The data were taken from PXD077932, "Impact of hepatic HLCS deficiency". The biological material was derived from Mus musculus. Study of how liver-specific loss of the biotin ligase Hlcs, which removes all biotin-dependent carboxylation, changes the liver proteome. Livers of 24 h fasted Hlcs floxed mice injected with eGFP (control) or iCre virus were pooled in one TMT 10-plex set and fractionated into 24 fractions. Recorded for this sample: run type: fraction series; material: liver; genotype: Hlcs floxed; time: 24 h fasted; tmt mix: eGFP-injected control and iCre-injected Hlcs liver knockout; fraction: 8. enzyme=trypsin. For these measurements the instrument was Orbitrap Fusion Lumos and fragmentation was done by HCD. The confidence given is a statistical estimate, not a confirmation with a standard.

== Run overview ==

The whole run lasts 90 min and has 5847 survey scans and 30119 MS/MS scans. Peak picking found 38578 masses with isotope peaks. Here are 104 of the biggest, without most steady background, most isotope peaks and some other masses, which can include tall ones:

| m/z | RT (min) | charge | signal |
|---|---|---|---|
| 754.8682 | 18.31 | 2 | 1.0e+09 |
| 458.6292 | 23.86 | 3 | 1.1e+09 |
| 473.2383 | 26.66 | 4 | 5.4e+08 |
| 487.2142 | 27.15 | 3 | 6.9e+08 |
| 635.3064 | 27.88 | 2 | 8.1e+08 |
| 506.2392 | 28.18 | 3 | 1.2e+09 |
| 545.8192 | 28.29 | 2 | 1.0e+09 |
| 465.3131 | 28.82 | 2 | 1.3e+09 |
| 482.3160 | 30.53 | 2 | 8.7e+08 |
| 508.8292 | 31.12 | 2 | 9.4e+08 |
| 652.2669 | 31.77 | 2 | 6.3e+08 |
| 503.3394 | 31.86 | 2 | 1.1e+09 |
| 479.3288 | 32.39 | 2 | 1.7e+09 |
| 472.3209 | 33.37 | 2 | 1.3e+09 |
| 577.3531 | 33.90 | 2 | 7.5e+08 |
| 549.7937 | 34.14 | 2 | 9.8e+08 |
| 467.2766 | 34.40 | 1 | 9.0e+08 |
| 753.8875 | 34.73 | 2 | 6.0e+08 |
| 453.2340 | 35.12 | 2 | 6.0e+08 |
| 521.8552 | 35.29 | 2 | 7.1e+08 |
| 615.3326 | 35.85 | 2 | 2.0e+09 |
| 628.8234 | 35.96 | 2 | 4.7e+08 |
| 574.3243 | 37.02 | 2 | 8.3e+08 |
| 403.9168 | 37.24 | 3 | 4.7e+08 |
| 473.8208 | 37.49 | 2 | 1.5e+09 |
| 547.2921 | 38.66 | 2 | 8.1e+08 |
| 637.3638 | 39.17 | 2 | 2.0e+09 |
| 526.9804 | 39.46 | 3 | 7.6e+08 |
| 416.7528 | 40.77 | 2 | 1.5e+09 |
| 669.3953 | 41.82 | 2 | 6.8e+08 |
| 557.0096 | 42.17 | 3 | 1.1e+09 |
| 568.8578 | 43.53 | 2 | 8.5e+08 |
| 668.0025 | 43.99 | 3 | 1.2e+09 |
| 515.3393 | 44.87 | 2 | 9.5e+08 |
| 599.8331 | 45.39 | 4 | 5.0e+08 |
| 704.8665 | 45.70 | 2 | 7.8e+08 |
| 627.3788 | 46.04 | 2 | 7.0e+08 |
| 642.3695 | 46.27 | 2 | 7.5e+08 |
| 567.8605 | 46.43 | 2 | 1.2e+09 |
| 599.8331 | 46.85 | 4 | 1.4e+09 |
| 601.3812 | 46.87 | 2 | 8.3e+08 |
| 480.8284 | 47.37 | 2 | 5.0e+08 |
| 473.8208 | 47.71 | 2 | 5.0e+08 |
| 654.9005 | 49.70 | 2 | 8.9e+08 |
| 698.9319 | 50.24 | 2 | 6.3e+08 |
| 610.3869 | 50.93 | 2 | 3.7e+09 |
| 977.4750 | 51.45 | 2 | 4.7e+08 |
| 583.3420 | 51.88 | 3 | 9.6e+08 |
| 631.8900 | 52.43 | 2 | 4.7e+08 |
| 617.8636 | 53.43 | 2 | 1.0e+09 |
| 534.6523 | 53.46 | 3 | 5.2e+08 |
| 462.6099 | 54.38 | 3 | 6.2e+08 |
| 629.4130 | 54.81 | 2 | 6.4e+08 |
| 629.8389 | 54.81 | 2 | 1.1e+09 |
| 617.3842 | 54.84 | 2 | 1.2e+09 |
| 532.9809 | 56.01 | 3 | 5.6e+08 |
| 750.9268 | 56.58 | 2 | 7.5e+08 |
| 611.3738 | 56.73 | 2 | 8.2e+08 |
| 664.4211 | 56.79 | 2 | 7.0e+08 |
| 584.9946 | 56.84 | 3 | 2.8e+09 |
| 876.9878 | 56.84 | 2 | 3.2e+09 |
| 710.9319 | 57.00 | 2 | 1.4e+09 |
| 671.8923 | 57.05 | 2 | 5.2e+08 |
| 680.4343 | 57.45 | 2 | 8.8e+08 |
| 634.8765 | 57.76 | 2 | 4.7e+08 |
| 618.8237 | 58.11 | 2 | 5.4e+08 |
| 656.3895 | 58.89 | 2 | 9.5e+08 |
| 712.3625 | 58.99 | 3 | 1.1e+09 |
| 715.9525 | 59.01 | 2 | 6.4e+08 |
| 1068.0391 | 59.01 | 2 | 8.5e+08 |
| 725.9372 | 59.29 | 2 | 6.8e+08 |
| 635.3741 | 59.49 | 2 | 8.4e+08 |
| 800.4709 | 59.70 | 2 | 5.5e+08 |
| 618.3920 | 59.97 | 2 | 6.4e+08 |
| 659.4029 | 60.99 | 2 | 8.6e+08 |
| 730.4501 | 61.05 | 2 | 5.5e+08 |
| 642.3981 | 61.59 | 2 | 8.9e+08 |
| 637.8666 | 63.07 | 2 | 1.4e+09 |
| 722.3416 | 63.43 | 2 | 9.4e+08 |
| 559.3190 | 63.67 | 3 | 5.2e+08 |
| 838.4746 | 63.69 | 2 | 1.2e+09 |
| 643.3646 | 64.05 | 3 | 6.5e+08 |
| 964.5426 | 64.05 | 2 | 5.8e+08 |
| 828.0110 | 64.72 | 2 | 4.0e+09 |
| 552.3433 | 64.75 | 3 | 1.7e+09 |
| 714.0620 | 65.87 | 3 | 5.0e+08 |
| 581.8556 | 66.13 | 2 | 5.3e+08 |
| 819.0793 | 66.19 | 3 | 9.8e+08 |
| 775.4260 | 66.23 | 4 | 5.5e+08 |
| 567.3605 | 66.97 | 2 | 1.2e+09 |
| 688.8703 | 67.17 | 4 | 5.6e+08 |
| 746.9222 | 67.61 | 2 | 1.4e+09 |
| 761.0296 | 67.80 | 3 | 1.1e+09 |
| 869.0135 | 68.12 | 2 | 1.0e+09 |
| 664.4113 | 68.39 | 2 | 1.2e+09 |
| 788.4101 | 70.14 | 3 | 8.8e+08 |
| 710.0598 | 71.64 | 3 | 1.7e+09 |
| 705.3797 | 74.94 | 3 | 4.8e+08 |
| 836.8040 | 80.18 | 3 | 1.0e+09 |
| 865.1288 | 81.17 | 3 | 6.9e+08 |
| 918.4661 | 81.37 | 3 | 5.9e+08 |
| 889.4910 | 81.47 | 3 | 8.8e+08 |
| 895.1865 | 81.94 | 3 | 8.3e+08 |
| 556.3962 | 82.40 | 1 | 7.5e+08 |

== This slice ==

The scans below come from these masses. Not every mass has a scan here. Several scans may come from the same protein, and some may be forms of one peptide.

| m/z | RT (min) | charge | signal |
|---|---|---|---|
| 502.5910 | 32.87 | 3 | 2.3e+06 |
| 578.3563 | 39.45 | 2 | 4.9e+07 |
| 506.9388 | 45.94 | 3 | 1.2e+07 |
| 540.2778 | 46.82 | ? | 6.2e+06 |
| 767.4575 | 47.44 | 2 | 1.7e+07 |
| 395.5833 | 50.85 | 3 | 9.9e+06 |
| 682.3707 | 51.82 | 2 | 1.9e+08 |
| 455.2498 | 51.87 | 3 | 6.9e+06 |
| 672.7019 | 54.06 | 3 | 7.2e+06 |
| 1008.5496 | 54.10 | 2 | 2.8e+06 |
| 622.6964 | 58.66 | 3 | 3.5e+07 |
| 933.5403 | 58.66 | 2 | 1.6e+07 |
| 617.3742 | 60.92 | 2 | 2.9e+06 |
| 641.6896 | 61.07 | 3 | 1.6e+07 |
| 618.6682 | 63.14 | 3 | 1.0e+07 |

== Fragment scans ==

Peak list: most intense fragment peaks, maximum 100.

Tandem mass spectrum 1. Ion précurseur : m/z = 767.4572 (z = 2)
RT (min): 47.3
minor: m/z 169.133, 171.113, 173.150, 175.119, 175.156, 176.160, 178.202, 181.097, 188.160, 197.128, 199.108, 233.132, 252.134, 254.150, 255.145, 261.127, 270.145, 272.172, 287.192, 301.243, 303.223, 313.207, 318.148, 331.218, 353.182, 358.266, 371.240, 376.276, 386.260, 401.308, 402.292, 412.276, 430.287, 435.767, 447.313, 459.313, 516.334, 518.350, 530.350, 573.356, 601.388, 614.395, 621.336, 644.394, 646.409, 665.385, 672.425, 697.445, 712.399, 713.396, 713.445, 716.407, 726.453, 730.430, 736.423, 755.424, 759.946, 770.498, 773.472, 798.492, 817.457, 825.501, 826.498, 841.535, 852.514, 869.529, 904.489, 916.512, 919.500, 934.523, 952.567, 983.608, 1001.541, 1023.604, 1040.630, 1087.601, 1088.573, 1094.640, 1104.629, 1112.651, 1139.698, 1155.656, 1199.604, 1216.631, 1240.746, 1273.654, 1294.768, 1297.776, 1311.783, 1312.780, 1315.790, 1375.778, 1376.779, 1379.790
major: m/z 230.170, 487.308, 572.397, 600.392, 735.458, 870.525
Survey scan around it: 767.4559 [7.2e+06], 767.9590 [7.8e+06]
Assigned peaks: 376.276 y1 | 447.313 y2 | 518.350 y3 | 665.385 y4 | 736.423 y5 | 934.523 y7 | 1104.629 y9 | 331.218 b1 | 430.287 b2 | 487.308 b3 | 600.392 b4 | 697.445 b5 | 798.492 b6 | 869.529 b7 | 1087.601 b9 | 358.266 y1-H2O | 601.388 y4-CH4SO | 672.425 y5-CH4SO | 773.472 y6-CH4SO | 870.525 y7-CH4SO | 916.512 y7-H2O | 983.608 y8-CH4SO | 1040.630 y9-CH4SO | 1139.698 y10-CH4SO | 412.276 b2-H2O | 952.567 b8-CH4SO | 1023.604 b9-CH4SO | 1094.640 b10-CH4SO | 303.223 a1 | 402.292 a2 | 459.313 a3 | 572.397 a4 | 770.498 a6 | 841.535 a7 | 735.458 prec-CH4SO++ | 252.134 int(PTA-H2O) | 270.145 int(PTA) | 230.170 cleaved tag
Top candidate: (+229.16)-TVGLPTAM(+15.99)AAK(+229.16) (0.99)

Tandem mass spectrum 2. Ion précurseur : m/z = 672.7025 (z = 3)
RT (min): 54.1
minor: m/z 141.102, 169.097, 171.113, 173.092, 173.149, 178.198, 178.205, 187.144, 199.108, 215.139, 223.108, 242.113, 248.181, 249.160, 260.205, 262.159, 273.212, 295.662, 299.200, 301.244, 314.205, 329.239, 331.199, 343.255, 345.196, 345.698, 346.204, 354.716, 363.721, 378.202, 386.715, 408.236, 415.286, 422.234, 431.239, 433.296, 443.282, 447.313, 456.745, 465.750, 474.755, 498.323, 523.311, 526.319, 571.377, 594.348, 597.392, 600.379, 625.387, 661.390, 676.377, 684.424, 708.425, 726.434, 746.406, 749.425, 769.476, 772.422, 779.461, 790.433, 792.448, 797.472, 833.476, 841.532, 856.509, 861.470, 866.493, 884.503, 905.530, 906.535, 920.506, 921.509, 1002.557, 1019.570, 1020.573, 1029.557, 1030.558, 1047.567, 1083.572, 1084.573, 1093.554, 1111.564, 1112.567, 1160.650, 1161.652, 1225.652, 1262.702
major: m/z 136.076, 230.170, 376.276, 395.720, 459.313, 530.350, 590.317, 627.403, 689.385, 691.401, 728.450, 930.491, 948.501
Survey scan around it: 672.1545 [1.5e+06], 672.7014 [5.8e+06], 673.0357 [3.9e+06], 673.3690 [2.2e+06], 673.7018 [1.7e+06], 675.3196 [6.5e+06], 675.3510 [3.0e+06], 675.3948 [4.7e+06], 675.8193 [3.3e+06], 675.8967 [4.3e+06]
Assigned peaks: 376.276 y1 | 523.311 y2 | 262.159 y2++ | 594.348 y3 | 691.401 y4 | 346.204 y4++ | 792.448 y5 | 905.530 y6 | 329.239 b1 | 443.282 b2 | 590.317 b3 | 689.385 b4 | 790.433 b5 | 861.470 b6 | 948.501 b7 | 1111.564 b8 | 459.313 y2-CH4SO | 530.350 y3-CH4SO | 627.403 y4-CH4SO | 314.205 y4-CH4SO++ | 728.450 y5-CH4SO | 841.532 y6-CH4SO | 526.319 b3-CH4SO | 625.387 b4-CH4SO | 726.434 b5-CH4SO | 772.422 b5-H2O | 797.472 b6-CH4SO | 884.503 b7-CH4SO | 930.491 b7-H2O | 1047.567 b8-CH4SO | 1093.554 b8-H2O | 1160.650 b9-CH4SO | 301.244 a1 | 415.286 a2 | 661.390 a4 | 833.476 a6 | 920.506 a7 | 1083.572 a8 | 141.102 int(PA-CO) | 169.097 int(PA) | 171.113 int(TP-CO) | 173.092 int(TA) | 187.144 int(IT-CO) | 199.108 int(TP) | 215.139 int(IT) | 378.202 int(YIT) | 136.076 imm Y | 230.170 cleaved tag | 906.535 y6 iso1 | 921.509 a7 iso1 | 1084.573 a8 iso1 | 1112.567 b8 iso1 | 1161.652 b9-CH4SO iso1
Top candidate: (+229.16)-VNM(+15.99)VTASYITPAM(+15.99)K(+229.16) (0.99)

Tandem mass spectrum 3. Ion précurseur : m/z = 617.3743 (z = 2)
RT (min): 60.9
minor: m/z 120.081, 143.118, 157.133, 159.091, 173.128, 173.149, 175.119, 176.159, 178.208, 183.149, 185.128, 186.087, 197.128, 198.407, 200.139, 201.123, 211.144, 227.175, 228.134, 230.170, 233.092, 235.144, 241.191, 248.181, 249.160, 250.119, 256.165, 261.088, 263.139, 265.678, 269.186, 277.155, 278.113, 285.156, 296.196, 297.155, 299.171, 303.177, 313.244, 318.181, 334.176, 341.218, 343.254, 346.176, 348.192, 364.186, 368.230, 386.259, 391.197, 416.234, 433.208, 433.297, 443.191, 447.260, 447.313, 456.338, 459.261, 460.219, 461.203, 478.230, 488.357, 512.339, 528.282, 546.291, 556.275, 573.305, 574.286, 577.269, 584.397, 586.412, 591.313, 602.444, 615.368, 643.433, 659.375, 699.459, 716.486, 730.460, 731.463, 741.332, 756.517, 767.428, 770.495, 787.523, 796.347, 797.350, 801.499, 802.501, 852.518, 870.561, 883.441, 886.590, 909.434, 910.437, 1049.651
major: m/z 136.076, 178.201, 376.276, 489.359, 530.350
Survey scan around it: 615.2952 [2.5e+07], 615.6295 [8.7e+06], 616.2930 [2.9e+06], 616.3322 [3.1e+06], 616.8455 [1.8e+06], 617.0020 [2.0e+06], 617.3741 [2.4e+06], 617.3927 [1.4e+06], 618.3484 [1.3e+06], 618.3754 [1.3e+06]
Assigned peaks: none made
Top candidate: no confident match

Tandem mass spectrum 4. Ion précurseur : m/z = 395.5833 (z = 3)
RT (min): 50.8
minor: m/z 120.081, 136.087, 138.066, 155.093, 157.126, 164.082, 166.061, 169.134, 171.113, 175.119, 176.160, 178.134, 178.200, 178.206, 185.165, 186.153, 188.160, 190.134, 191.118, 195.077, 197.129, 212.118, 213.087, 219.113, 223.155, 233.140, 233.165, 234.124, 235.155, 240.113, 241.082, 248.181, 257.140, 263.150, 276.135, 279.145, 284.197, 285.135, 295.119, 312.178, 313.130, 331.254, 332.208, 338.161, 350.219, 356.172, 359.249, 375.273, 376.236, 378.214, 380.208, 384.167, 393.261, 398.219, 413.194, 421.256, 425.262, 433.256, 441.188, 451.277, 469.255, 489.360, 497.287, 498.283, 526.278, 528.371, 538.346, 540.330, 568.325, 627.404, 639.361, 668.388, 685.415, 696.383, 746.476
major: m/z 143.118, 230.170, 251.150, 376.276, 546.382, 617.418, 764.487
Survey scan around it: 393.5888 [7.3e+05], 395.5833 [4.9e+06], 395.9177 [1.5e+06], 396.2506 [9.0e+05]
Assigned peaks: 376.276 y1 | 489.360 y2 | 546.382 y3 | 617.418 y4 | 764.487 y5 | 451.277 y6++ | 171.113 b2 | 284.197 b3 | 421.256 b4 | 568.325 b5 | 639.361 b6 | 696.383 b7 | 359.249 y1-NH3 | 528.371 y3-H2O | 143.118 a2 | 393.261 a4 | 540.330 a5 | 668.388 a7 | 191.118 int(FA-CO) | 219.113 int(FA) | 223.155 int(IH-CO) | 251.150 int(IH) | 257.140 int(HF-CO) | 276.135 int(FAG) | 285.135 int(HF) | 350.219 int(VIH) | 356.172 int(HFA) | 398.219 int(IHF) | 413.194 int(HFAG) | 469.255 int(IHFA) | 497.287 int(VIHF) | 120.081 imm F | 230.170 cleaved tag
Top candidate: AVIHFAGLK(+229.16) (0.99)

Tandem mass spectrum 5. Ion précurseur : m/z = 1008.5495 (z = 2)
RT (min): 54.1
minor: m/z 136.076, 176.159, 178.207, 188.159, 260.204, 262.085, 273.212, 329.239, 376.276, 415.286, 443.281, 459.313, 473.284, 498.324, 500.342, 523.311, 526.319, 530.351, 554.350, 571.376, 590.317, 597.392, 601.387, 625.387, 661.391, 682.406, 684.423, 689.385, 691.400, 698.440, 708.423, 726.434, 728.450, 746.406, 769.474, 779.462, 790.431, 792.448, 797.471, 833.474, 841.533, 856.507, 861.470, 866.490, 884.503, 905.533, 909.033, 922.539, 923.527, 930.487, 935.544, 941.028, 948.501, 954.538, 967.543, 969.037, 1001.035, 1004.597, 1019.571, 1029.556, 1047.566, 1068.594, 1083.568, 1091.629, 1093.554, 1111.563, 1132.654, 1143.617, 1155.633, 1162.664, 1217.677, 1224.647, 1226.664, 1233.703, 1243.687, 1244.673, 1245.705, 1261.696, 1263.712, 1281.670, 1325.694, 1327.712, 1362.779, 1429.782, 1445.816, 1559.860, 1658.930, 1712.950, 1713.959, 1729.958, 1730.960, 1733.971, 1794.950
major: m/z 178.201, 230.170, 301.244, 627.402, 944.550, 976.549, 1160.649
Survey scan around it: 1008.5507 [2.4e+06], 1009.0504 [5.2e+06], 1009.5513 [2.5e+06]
The same neutral mass as scan 2, in a different charge state and at about the same time. The peaks in common include scan 2's b6, b7, b8, y1, y2, y4, y5 and y6.
Assigned peaks: 376.276 y1 | 523.311 y2 | 691.400 y4 | 792.448 y5 | 905.533 y6 | 1068.594 y7 | 1155.633 y8 | 1226.664 y9 | 1327.712 y10 | 329.239 b1 | 443.281 b2 | 590.317 b3 | 689.385 b4 | 790.431 b5 | 861.470 b6 | 948.501 b7 | 1111.563 b8 | 1224.647 b9 | 1325.694 b10 | 459.313 y2-CH4SO | 530.351 y3-CH4SO | 627.402 y4-CH4SO | 728.450 y5-CH4SO | 841.533 y6-CH4SO | 1004.597 y7-CH4SO | 1091.629 y8-CH4SO | 1162.664 y9-CH4SO | 1263.712 y10-CH4SO | 1362.779 y11-CH4SO | 526.319 b3-CH4SO | 625.387 b4-CH4SO | 726.434 b5-CH4SO | 797.471 b6-CH4SO | 884.503 b7-CH4SO | 930.487 b7-H2O | 1047.566 b8-CH4SO | 1093.554 b8-H2O | 1160.649 b9-CH4SO | 1261.696 b10-CH4SO | 1429.782 b12-CH4SO | 301.244 a1 | 415.286 a2 | 661.391 a4 | 833.474 a6 | 1083.568 a8 | 976.549 prec-CH4SO++ | 136.076 imm Y | 230.170 cleaved tag
Top candidate: (+229.16)-VNM(+15.99)VTASYITPAM(+15.99)K(+229.16) (0.99)

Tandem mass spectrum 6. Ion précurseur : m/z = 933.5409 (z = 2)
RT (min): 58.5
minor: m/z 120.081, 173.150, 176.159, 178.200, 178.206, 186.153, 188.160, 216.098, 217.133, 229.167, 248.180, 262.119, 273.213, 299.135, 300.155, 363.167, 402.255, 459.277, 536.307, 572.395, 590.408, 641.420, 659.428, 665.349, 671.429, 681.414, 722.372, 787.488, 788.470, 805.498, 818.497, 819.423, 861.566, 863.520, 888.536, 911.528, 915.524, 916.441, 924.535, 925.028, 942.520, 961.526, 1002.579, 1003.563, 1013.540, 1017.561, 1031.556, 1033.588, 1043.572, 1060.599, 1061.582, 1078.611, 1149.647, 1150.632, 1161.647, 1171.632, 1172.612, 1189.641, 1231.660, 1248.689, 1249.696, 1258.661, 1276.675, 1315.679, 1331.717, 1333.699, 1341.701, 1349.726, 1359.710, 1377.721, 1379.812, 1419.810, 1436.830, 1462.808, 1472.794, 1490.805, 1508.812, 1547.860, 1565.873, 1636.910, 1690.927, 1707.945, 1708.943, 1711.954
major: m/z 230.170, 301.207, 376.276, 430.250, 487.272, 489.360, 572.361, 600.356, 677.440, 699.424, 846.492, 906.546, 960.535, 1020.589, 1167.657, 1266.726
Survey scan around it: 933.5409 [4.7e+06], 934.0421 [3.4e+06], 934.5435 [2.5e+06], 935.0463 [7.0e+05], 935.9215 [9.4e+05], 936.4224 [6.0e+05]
Assigned peaks: 376.276 y1 | 489.360 y2 | 590.408 y3 | 677.440 y4 | 805.498 y5 | 906.546 y6 | 1020.589 y7 | 1167.657 y8 | 1266.726 y9 | 1379.812 y10 | 1436.830 y11 | 1565.873 y12 | 301.207 b1 | 430.250 b2 | 487.272 b3 | 600.356 b4 | 699.424 b5 | 846.492 b6 | 960.535 b7 | 1061.582 b8 | 1189.641 b9 | 1276.675 b10 | 1377.721 b11 | 1490.805 b12 | 572.395 y3-H2O | 659.428 y4-H2O | 787.488 y5-H2O | 788.470 y5-NH3 | 888.536 y6-H2O | 1002.579 y7-H2O | 1003.563 y7-NH3 | 1149.647 y8-H2O | 1150.632 y8-NH3 | 1249.696 y9-NH3 | 1419.810 y11-NH3 | 1547.860 y12-H2O | 681.414 b5-H2O | 942.520 b7-H2O | 1043.572 b8-H2O | 1171.632 b9-H2O | 1172.612 b9-NH3 | 1258.661 b10-H2O | 1359.710 b11-H2O | 1472.794 b12-H2O | 273.213 a1 | 402.255 a2 | 459.277 a3 | 572.361 a4 | 671.429 a5 | 818.497 a6 | 1033.588 a8 | 1161.647 a9 | 1349.726 a11 | 1462.808 a12 | 924.535 prec-H2O++ | 925.028 prec-NH3++ | 216.098 int(NT) | 262.119 int(FN) | 300.155 int(EGI) | 363.167 int(FNT) | 120.081 imm F | 230.170 cleaved tag
Top candidate: (+229.16)-AEGIVFNTQSTIK(+229.16) (0.99)

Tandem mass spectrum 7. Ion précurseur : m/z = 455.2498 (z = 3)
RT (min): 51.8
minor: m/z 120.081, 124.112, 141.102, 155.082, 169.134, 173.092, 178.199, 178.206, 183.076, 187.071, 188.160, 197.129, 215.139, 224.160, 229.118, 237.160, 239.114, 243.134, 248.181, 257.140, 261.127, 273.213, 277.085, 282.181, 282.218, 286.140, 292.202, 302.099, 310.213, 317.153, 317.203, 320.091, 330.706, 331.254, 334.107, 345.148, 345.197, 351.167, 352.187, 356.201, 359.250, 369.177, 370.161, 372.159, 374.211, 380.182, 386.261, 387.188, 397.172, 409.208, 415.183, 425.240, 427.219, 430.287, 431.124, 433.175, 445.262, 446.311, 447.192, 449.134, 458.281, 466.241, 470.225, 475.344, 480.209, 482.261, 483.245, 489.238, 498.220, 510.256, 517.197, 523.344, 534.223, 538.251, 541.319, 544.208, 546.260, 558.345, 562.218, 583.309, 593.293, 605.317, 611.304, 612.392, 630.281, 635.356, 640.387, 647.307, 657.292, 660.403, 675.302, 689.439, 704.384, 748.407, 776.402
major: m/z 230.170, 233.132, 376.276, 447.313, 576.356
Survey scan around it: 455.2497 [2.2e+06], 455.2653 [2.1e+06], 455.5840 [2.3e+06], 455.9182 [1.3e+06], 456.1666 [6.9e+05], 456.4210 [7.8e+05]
Assigned peaks: 376.276 y1 | 447.313 y2 | 224.160 y2++ | 576.356 y3 | 689.439 y4 | 261.127 b2 | 374.211 b3 | 489.238 b4 | 546.260 b5 | 675.302 b6 | 359.250 y1-NH3 | 430.287 y2-NH3 | 558.345 y3-H2O | 197.129 b2-CH4SO | 310.213 b3-CH4SO | 356.201 b3-H2O | 425.240 b4-CH4SO | 482.261 b5-CH4SO | 611.304 b6-CH4SO | 657.292 b6-H2O | 233.132 a2 | 647.307 a6 | 187.071 int(GE) | 215.139 int(EI-CO) | 229.118 int(LD) | 243.134 int(EI) | 286.140 int(LDG) | 302.099 int(DGE) | 415.183 int(LDGE) | 230.170 cleaved tag
Top candidate: M(+15.99)LLDGEIEAK(+229.16) (0.99)

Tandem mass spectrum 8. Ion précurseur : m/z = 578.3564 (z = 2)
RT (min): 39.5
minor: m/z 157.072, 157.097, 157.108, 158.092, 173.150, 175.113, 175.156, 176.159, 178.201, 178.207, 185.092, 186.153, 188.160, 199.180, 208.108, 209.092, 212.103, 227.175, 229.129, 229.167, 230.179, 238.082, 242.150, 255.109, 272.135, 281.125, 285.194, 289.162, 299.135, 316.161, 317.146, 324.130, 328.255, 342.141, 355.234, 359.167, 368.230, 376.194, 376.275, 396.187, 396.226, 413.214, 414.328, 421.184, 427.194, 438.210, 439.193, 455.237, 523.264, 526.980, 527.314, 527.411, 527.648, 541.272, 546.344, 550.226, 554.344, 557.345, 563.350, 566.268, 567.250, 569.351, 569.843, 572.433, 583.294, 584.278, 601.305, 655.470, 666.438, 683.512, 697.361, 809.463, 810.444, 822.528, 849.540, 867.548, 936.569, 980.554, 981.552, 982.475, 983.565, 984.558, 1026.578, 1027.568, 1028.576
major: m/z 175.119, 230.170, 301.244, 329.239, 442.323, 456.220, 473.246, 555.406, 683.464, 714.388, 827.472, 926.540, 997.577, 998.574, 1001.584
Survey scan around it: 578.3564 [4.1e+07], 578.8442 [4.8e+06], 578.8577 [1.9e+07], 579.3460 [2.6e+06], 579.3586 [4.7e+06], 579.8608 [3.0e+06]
Assigned peaks: 175.119 y1 | 289.162 y2 | 376.194 y3 | 473.246 y4 | 601.305 y5 | 714.388 y6 | 827.472 y7 | 329.239 b1 | 442.323 b2 | 555.406 b3 | 683.464 b4 | 867.548 b6 | 157.108 y1-H2O | 158.092 y1-NH3 | 272.135 y2-NH3 | 359.167 y3-NH3 | 455.237 y4-H2O | 456.220 y4-NH3 | 583.294 y5-H2O | 584.278 y5-NH3 | 697.361 y6-NH3 | 809.463 y7-H2O | 810.444 y7-NH3 | 666.438 b4-NH3 | 849.540 b6-H2O | 301.244 a1 | 414.328 a2 | 527.411 a3 | 655.470 a4 | 569.351 prec-H2O++ | 569.843 prec-NH3++ | 157.097 int(PS-CO) | 185.092 int(PS) | 199.180 int(LI-CO) | 227.175 int(LI) | 242.150 int(IQ) | 281.125 int(PSN-H2O) | 299.135 int(PSN) | 355.234 int(LIQ) | 427.194 int(QPSN) | 230.170 cleaved tag
Top candidate: (+229.16)-VLIQPSNR (0.99)

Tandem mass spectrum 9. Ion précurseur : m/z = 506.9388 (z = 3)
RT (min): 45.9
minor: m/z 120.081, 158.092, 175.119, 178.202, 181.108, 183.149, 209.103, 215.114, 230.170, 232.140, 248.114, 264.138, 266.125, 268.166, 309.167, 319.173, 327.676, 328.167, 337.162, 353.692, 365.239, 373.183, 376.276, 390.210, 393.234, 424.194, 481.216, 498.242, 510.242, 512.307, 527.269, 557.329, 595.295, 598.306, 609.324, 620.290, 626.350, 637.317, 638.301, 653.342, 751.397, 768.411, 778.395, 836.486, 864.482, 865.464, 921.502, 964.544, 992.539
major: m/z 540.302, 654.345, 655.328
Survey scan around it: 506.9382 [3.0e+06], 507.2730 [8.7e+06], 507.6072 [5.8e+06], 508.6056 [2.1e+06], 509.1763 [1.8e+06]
Assigned peaks: 175.119 y1 | 232.140 y2 | 319.173 y3 | 390.210 y4 | 527.269 y5 | 264.138 y5++ | 598.306 y6 | 655.328 y7 | 328.167 y7++ | 768.411 y8 | 865.464 y9 | 393.234 b1 | 540.302 b2 | 654.345 b3 | 751.397 b4 | 864.482 b5 | 921.502 b6 | 992.539 b7 | 158.092 y1-NH3 | 215.114 y2-NH3 | 373.183 y4-NH3 | 510.242 y5-NH3 | 638.301 y7-NH3 | 637.317 b3-NH3 | 365.239 a1 | 512.307 a2 | 626.350 a3 | 836.486 a5 | 964.544 a7 | 181.108 int(AH-CO) | 209.103 int(AH) | 266.125 int(GAH) | 268.166 int(PIG) | 337.162 int(GAHA) | 120.081 imm F | 230.170 cleaved tag
Top candidate: (+229.16)-YFNPIGAHASGR (0.99)

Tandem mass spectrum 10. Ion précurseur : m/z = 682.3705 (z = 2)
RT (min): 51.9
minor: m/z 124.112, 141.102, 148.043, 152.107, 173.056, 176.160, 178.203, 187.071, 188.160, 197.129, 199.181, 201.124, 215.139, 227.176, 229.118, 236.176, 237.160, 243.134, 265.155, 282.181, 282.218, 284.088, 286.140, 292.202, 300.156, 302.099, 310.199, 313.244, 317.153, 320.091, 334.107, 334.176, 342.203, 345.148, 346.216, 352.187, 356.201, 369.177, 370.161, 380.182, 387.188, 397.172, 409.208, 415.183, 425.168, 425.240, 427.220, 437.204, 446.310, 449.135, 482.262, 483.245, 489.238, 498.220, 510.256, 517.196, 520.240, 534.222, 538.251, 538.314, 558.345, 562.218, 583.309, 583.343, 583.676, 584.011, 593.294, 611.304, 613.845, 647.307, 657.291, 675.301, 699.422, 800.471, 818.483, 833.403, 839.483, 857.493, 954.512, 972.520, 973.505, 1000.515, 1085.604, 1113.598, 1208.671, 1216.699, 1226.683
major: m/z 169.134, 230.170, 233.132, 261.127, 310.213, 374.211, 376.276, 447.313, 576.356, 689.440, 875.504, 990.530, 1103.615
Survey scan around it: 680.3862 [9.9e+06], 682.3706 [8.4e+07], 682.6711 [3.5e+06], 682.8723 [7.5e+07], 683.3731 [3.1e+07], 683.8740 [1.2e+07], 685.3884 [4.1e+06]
Same neutral mass as scan 7, in a different charge state and at about the same time. Shared peaks include scan 7's b2, b3, b4, b6, y1, y2, y3 and y4.
Assigned peaks: 376.276 y1 | 447.313 y2 | 576.356 y3 | 689.440 y4 | 818.483 y5 | 875.504 y6 | 990.530 y7 | 1103.615 y8 | 1216.699 y9 | 261.127 b2 | 374.211 b3 | 489.238 b4 | 675.301 b6 | 558.345 y3-H2O | 800.471 y5-H2O | 857.493 y6-H2O | 972.520 y7-H2O | 973.505 y7-NH3 | 1085.604 y8-H2O | 197.129 b2-CH4SO | 310.213 b3-CH4SO | 356.201 b3-H2O | 425.240 b4-CH4SO | 482.262 b5-CH4SO | 611.304 b6-CH4SO | 657.291 b6-H2O | 233.132 a2 | 346.216 a3 | 647.307 a6 | 173.056 int(DG) | 187.071 int(GE) | 199.181 int(LL-CO) | 201.124 int(LD-CO) | 215.139 int(EI-CO) | 227.176 int(LL) | 229.118 int(LD) | 243.134 int(EI) | 284.088 int(DGE-H2O) | 286.140 int(LDG) | 300.156 int(GEI) | 302.099 int(DGE) | 342.203 int(LLD) | 415.183 int(LDGE) | 230.170 cleaved tag
Top candidate: M(+15.99)LLDGEIEAK(+229.16) (0.99)

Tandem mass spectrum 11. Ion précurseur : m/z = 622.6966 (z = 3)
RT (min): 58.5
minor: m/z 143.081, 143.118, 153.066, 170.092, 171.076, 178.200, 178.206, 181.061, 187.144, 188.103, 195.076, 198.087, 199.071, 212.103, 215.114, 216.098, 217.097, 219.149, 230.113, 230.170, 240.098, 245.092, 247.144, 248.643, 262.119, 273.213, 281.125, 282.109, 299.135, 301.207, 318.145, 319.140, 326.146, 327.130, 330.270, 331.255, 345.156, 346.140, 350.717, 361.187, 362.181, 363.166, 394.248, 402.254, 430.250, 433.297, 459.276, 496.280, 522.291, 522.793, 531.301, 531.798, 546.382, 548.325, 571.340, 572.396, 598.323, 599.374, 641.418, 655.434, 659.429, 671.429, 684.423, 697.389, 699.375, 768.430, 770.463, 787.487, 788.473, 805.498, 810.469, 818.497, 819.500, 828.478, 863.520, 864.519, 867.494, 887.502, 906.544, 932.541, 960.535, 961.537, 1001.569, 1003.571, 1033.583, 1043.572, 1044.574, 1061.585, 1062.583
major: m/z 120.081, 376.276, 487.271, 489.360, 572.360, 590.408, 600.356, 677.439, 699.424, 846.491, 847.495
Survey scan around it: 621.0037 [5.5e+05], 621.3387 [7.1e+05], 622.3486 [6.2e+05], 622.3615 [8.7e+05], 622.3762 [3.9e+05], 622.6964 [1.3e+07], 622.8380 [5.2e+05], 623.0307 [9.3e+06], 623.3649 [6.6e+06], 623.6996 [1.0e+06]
The same neutral mass as scan 6, at another charge and at about the same time. The peaks in common include scan 6's b7, b8, y1, y2, y3, y4, y5 and y6.
Assigned peaks: 376.276 y1 | 489.360 y2 | 590.408 y3 | 677.439 y4 | 805.498 y5 | 906.544 y6 | 301.207 b1 | 430.250 b2 | 487.271 b3 | 600.356 b4 | 699.424 b5 | 846.491 b6 | 960.535 b7 | 1061.585 b8 | 572.396 y3-H2O | 659.429 y4-H2O | 787.487 y5-H2O | 788.473 y5-NH3 | 394.248 y5-H2O++ | 1003.571 y7-NH3 | 828.478 b6-H2O | 1043.572 b8-H2O | 273.213 a1 | 402.254 a2 | 459.276 a3 | 572.360 a4 | 671.429 a5 | 818.497 a6 | 932.541 a7 | 1033.583 a8 | 188.103 int(NT-CO) | 198.087 int(NT-H2O) | 212.103 int(TQ-H2O) | 216.098 int(NT) | 219.149 int(VF-CO) | 230.113 int(TQ) | 247.144 int(VF) | 262.119 int(FN) | 345.156 int(FNT-H2O) | 361.187 int(VFN) | 363.166 int(FNT) | 120.081 imm F | 230.170 cleaved tag | 819.500 a6 iso1 | 847.495 b6 iso1 | 961.537 b7 iso1 | 1044.574 b8-H2O iso1
Top candidate: (+229.16)-AEGIVFNTQSTIK(+229.16) (0.99)

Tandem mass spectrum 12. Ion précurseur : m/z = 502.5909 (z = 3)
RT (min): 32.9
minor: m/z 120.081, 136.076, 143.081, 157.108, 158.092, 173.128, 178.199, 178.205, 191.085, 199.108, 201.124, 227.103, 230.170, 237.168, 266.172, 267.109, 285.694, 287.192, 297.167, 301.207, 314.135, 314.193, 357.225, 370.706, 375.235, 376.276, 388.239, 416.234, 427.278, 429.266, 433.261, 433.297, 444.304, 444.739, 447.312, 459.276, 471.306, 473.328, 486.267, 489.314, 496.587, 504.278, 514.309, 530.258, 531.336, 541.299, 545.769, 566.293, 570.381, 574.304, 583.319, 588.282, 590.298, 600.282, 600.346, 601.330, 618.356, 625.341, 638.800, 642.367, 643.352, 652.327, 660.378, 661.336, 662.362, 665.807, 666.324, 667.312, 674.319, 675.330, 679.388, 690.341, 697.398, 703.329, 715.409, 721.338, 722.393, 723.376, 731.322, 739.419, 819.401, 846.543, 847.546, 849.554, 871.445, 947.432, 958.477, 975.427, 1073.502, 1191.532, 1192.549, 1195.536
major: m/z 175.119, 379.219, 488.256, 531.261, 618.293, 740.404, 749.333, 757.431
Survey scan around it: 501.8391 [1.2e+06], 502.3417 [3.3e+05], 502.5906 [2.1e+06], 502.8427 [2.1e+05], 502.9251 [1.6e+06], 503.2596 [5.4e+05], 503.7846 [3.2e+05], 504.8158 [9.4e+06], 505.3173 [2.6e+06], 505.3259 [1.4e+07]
Assigned peaks: 175.119 y1 | 444.304 y3 | 531.336 y4 | 266.172 y4++ | 660.378 y5 | 757.431 y6 | 379.219 y6++ | 444.739 y7++ | 488.256 y8++ | 545.769 y9++ | 287.192 b1 | 416.234 b2 | 531.261 b3 | 618.293 b4 | 749.333 b5 | 975.427 b7 | 666.324 b10++ | 157.108 y1-H2O | 158.092 y1-NH3 | 314.193 y2-NH3 | 427.278 y3-NH3 | 514.309 y4-NH3 | 642.367 y5-H2O | 643.352 y5-NH3 | 739.419 y6-H2O | 740.404 y6-NH3 | 370.706 y6-NH3++ | 871.445 y7-NH3 | 958.477 y8-NH3 | 1073.502 y9-NH3 | 600.282 b4-H2O | 731.322 b5-H2O | 388.239 a2 | 590.298 a4 | 721.338 a5 | 947.432 a7 | 496.587 prec-H2O+++ | 173.128 int(SL-CO) | 199.108 int(PE-CO) | 201.124 int(SL) | 227.103 int(PE) | 314.135 int(PES) | 357.225 int(SLR) | 486.267 int(ESLR) | 583.319 int(PESLR) | 230.170 cleaved tag
Top candidate: (+229.16)-GEDSMPESLRR (0.99)

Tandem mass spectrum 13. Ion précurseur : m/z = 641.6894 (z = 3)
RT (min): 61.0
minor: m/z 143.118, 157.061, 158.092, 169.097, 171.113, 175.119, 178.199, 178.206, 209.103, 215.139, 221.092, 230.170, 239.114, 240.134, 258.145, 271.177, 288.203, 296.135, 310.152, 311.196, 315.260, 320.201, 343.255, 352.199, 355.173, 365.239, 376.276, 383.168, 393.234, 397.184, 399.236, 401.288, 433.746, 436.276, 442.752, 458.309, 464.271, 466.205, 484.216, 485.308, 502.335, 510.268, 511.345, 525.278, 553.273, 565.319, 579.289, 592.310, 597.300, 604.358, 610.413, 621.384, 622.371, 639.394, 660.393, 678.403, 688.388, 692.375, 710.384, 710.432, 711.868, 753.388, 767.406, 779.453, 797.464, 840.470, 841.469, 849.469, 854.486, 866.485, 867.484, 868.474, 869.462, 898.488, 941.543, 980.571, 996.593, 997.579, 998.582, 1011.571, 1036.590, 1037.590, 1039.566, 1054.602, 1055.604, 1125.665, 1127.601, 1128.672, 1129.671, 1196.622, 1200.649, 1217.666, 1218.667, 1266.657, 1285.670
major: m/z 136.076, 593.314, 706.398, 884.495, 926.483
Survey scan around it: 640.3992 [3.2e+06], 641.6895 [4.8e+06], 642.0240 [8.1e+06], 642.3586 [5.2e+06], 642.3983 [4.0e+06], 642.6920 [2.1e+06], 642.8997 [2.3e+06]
Assigned peaks: 175.119 y1 | 288.203 y2 | 401.288 y3 | 502.335 y4 | 639.394 y5 | 320.201 y5++ | 710.432 y6 | 797.464 y7 | 399.236 y7++ | 884.495 y8 | 442.752 y8++ | 997.579 y9 | 1054.602 y10 | 1217.666 y11 | 393.234 b1 | 464.271 b2 | 593.314 b3 | 706.398 b4 | 869.462 b5 | 926.483 b6 | 1039.566 b7 | 158.092 y1-NH3 | 271.177 y2-NH3 | 485.308 y4-NH3 | 621.384 y5-H2O | 622.371 y5-NH3 | 311.196 y5-H2O++ | 779.453 y7-H2O | 866.485 y8-H2O | 433.746 y8-H2O++ | 1036.590 y10-H2O | 1200.649 y11-NH3 | 688.388 b4-H2O | 1266.657 b10-H2O | 365.239 a1 | 436.276 a2 | 565.319 a3 | 678.403 a4 | 841.469 a5 | 898.488 a6 | 1011.571 a7 | 143.118 int(GI-CO) | 171.113 int(GI) | 209.103 int(AH) | 215.139 int(TL) | 221.092 int(YG) | 239.114 int(HT) | 240.134 int(GIS-H2O) | 258.145 int(GIS) | 296.135 int(SAH) | 310.152 int(AHT) | 352.199 int(HTL) | 383.168 int(SSAH) | 397.184 int(SAHT) | 136.076 imm Y | 230.170 cleaved tag | 1037.590 y10-H2O iso1 | 1055.604 y10 iso1
Top candidate: (+229.16)-YAEIYGISSAHTLLR (0.99)
Further peaks fit a co-eluting peptide: (+229.16)-LPAVVTADLR, charge 2, m/z 642.40; its peaks: 511.345 b3 | 610.413 b4 | 941.543 y9 | 996.593 b8

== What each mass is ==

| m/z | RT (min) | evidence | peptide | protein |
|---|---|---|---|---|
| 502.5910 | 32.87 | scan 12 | (+229.16)-GEDSMPESLRR | Gale |
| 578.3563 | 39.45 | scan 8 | (+229.16)-VLIQPSNR | Aass |
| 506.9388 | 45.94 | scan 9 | (+229.16)-YFNPIGAHASGR | Gale |
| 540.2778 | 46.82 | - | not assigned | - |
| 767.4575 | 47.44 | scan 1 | (+229.16)-TVGLPTAM(+15.99)AAK(+229.16) | Aass |
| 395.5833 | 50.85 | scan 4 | AVIHFAGLK(+229.16) | Gale |
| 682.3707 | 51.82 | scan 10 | M(+15.99)LLDGEIEAK(+229.16) | Aass |
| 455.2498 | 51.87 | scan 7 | M(+15.99)LLDGEIEAK(+229.16) | Aass |
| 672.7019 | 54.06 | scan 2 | (+229.16)-VNM(+15.99)VTASYITPAM(+15.99)K(+229.16) | Aass |
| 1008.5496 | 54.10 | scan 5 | (+229.16)-VNM(+15.99)VTASYITPAM(+15.99)K(+229.16) | Aass |
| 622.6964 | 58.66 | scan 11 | (+229.16)-AEGIVFNTQSTIK(+229.16) | Aass |
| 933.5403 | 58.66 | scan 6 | (+229.16)-AEGIVFNTQSTIK(+229.16) | Aass |
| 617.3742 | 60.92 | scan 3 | not assigned | - |
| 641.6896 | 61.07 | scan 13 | (+229.16)-YAEIYGISSAHTLLR | Aass |
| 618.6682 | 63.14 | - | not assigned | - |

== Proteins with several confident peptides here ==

- Scans 1, 2, 5, 6, 7, 8, 10, 11 and 13: 6 peptides of Alpha-aminoadipic semialdehyde synthase, mitochondrial (Aass, Q99K67). These scans cover residues 57-64, 571-584, 708-722, 873-893 and 913-925 of its 926 residues.
- Scans 4, 9 and 12: 3 peptides of UDP-glucose 4-epimerase (Gale, Q8R059). These scans cover residues 40-50, 83-91 and 184-195 of its 347 residues.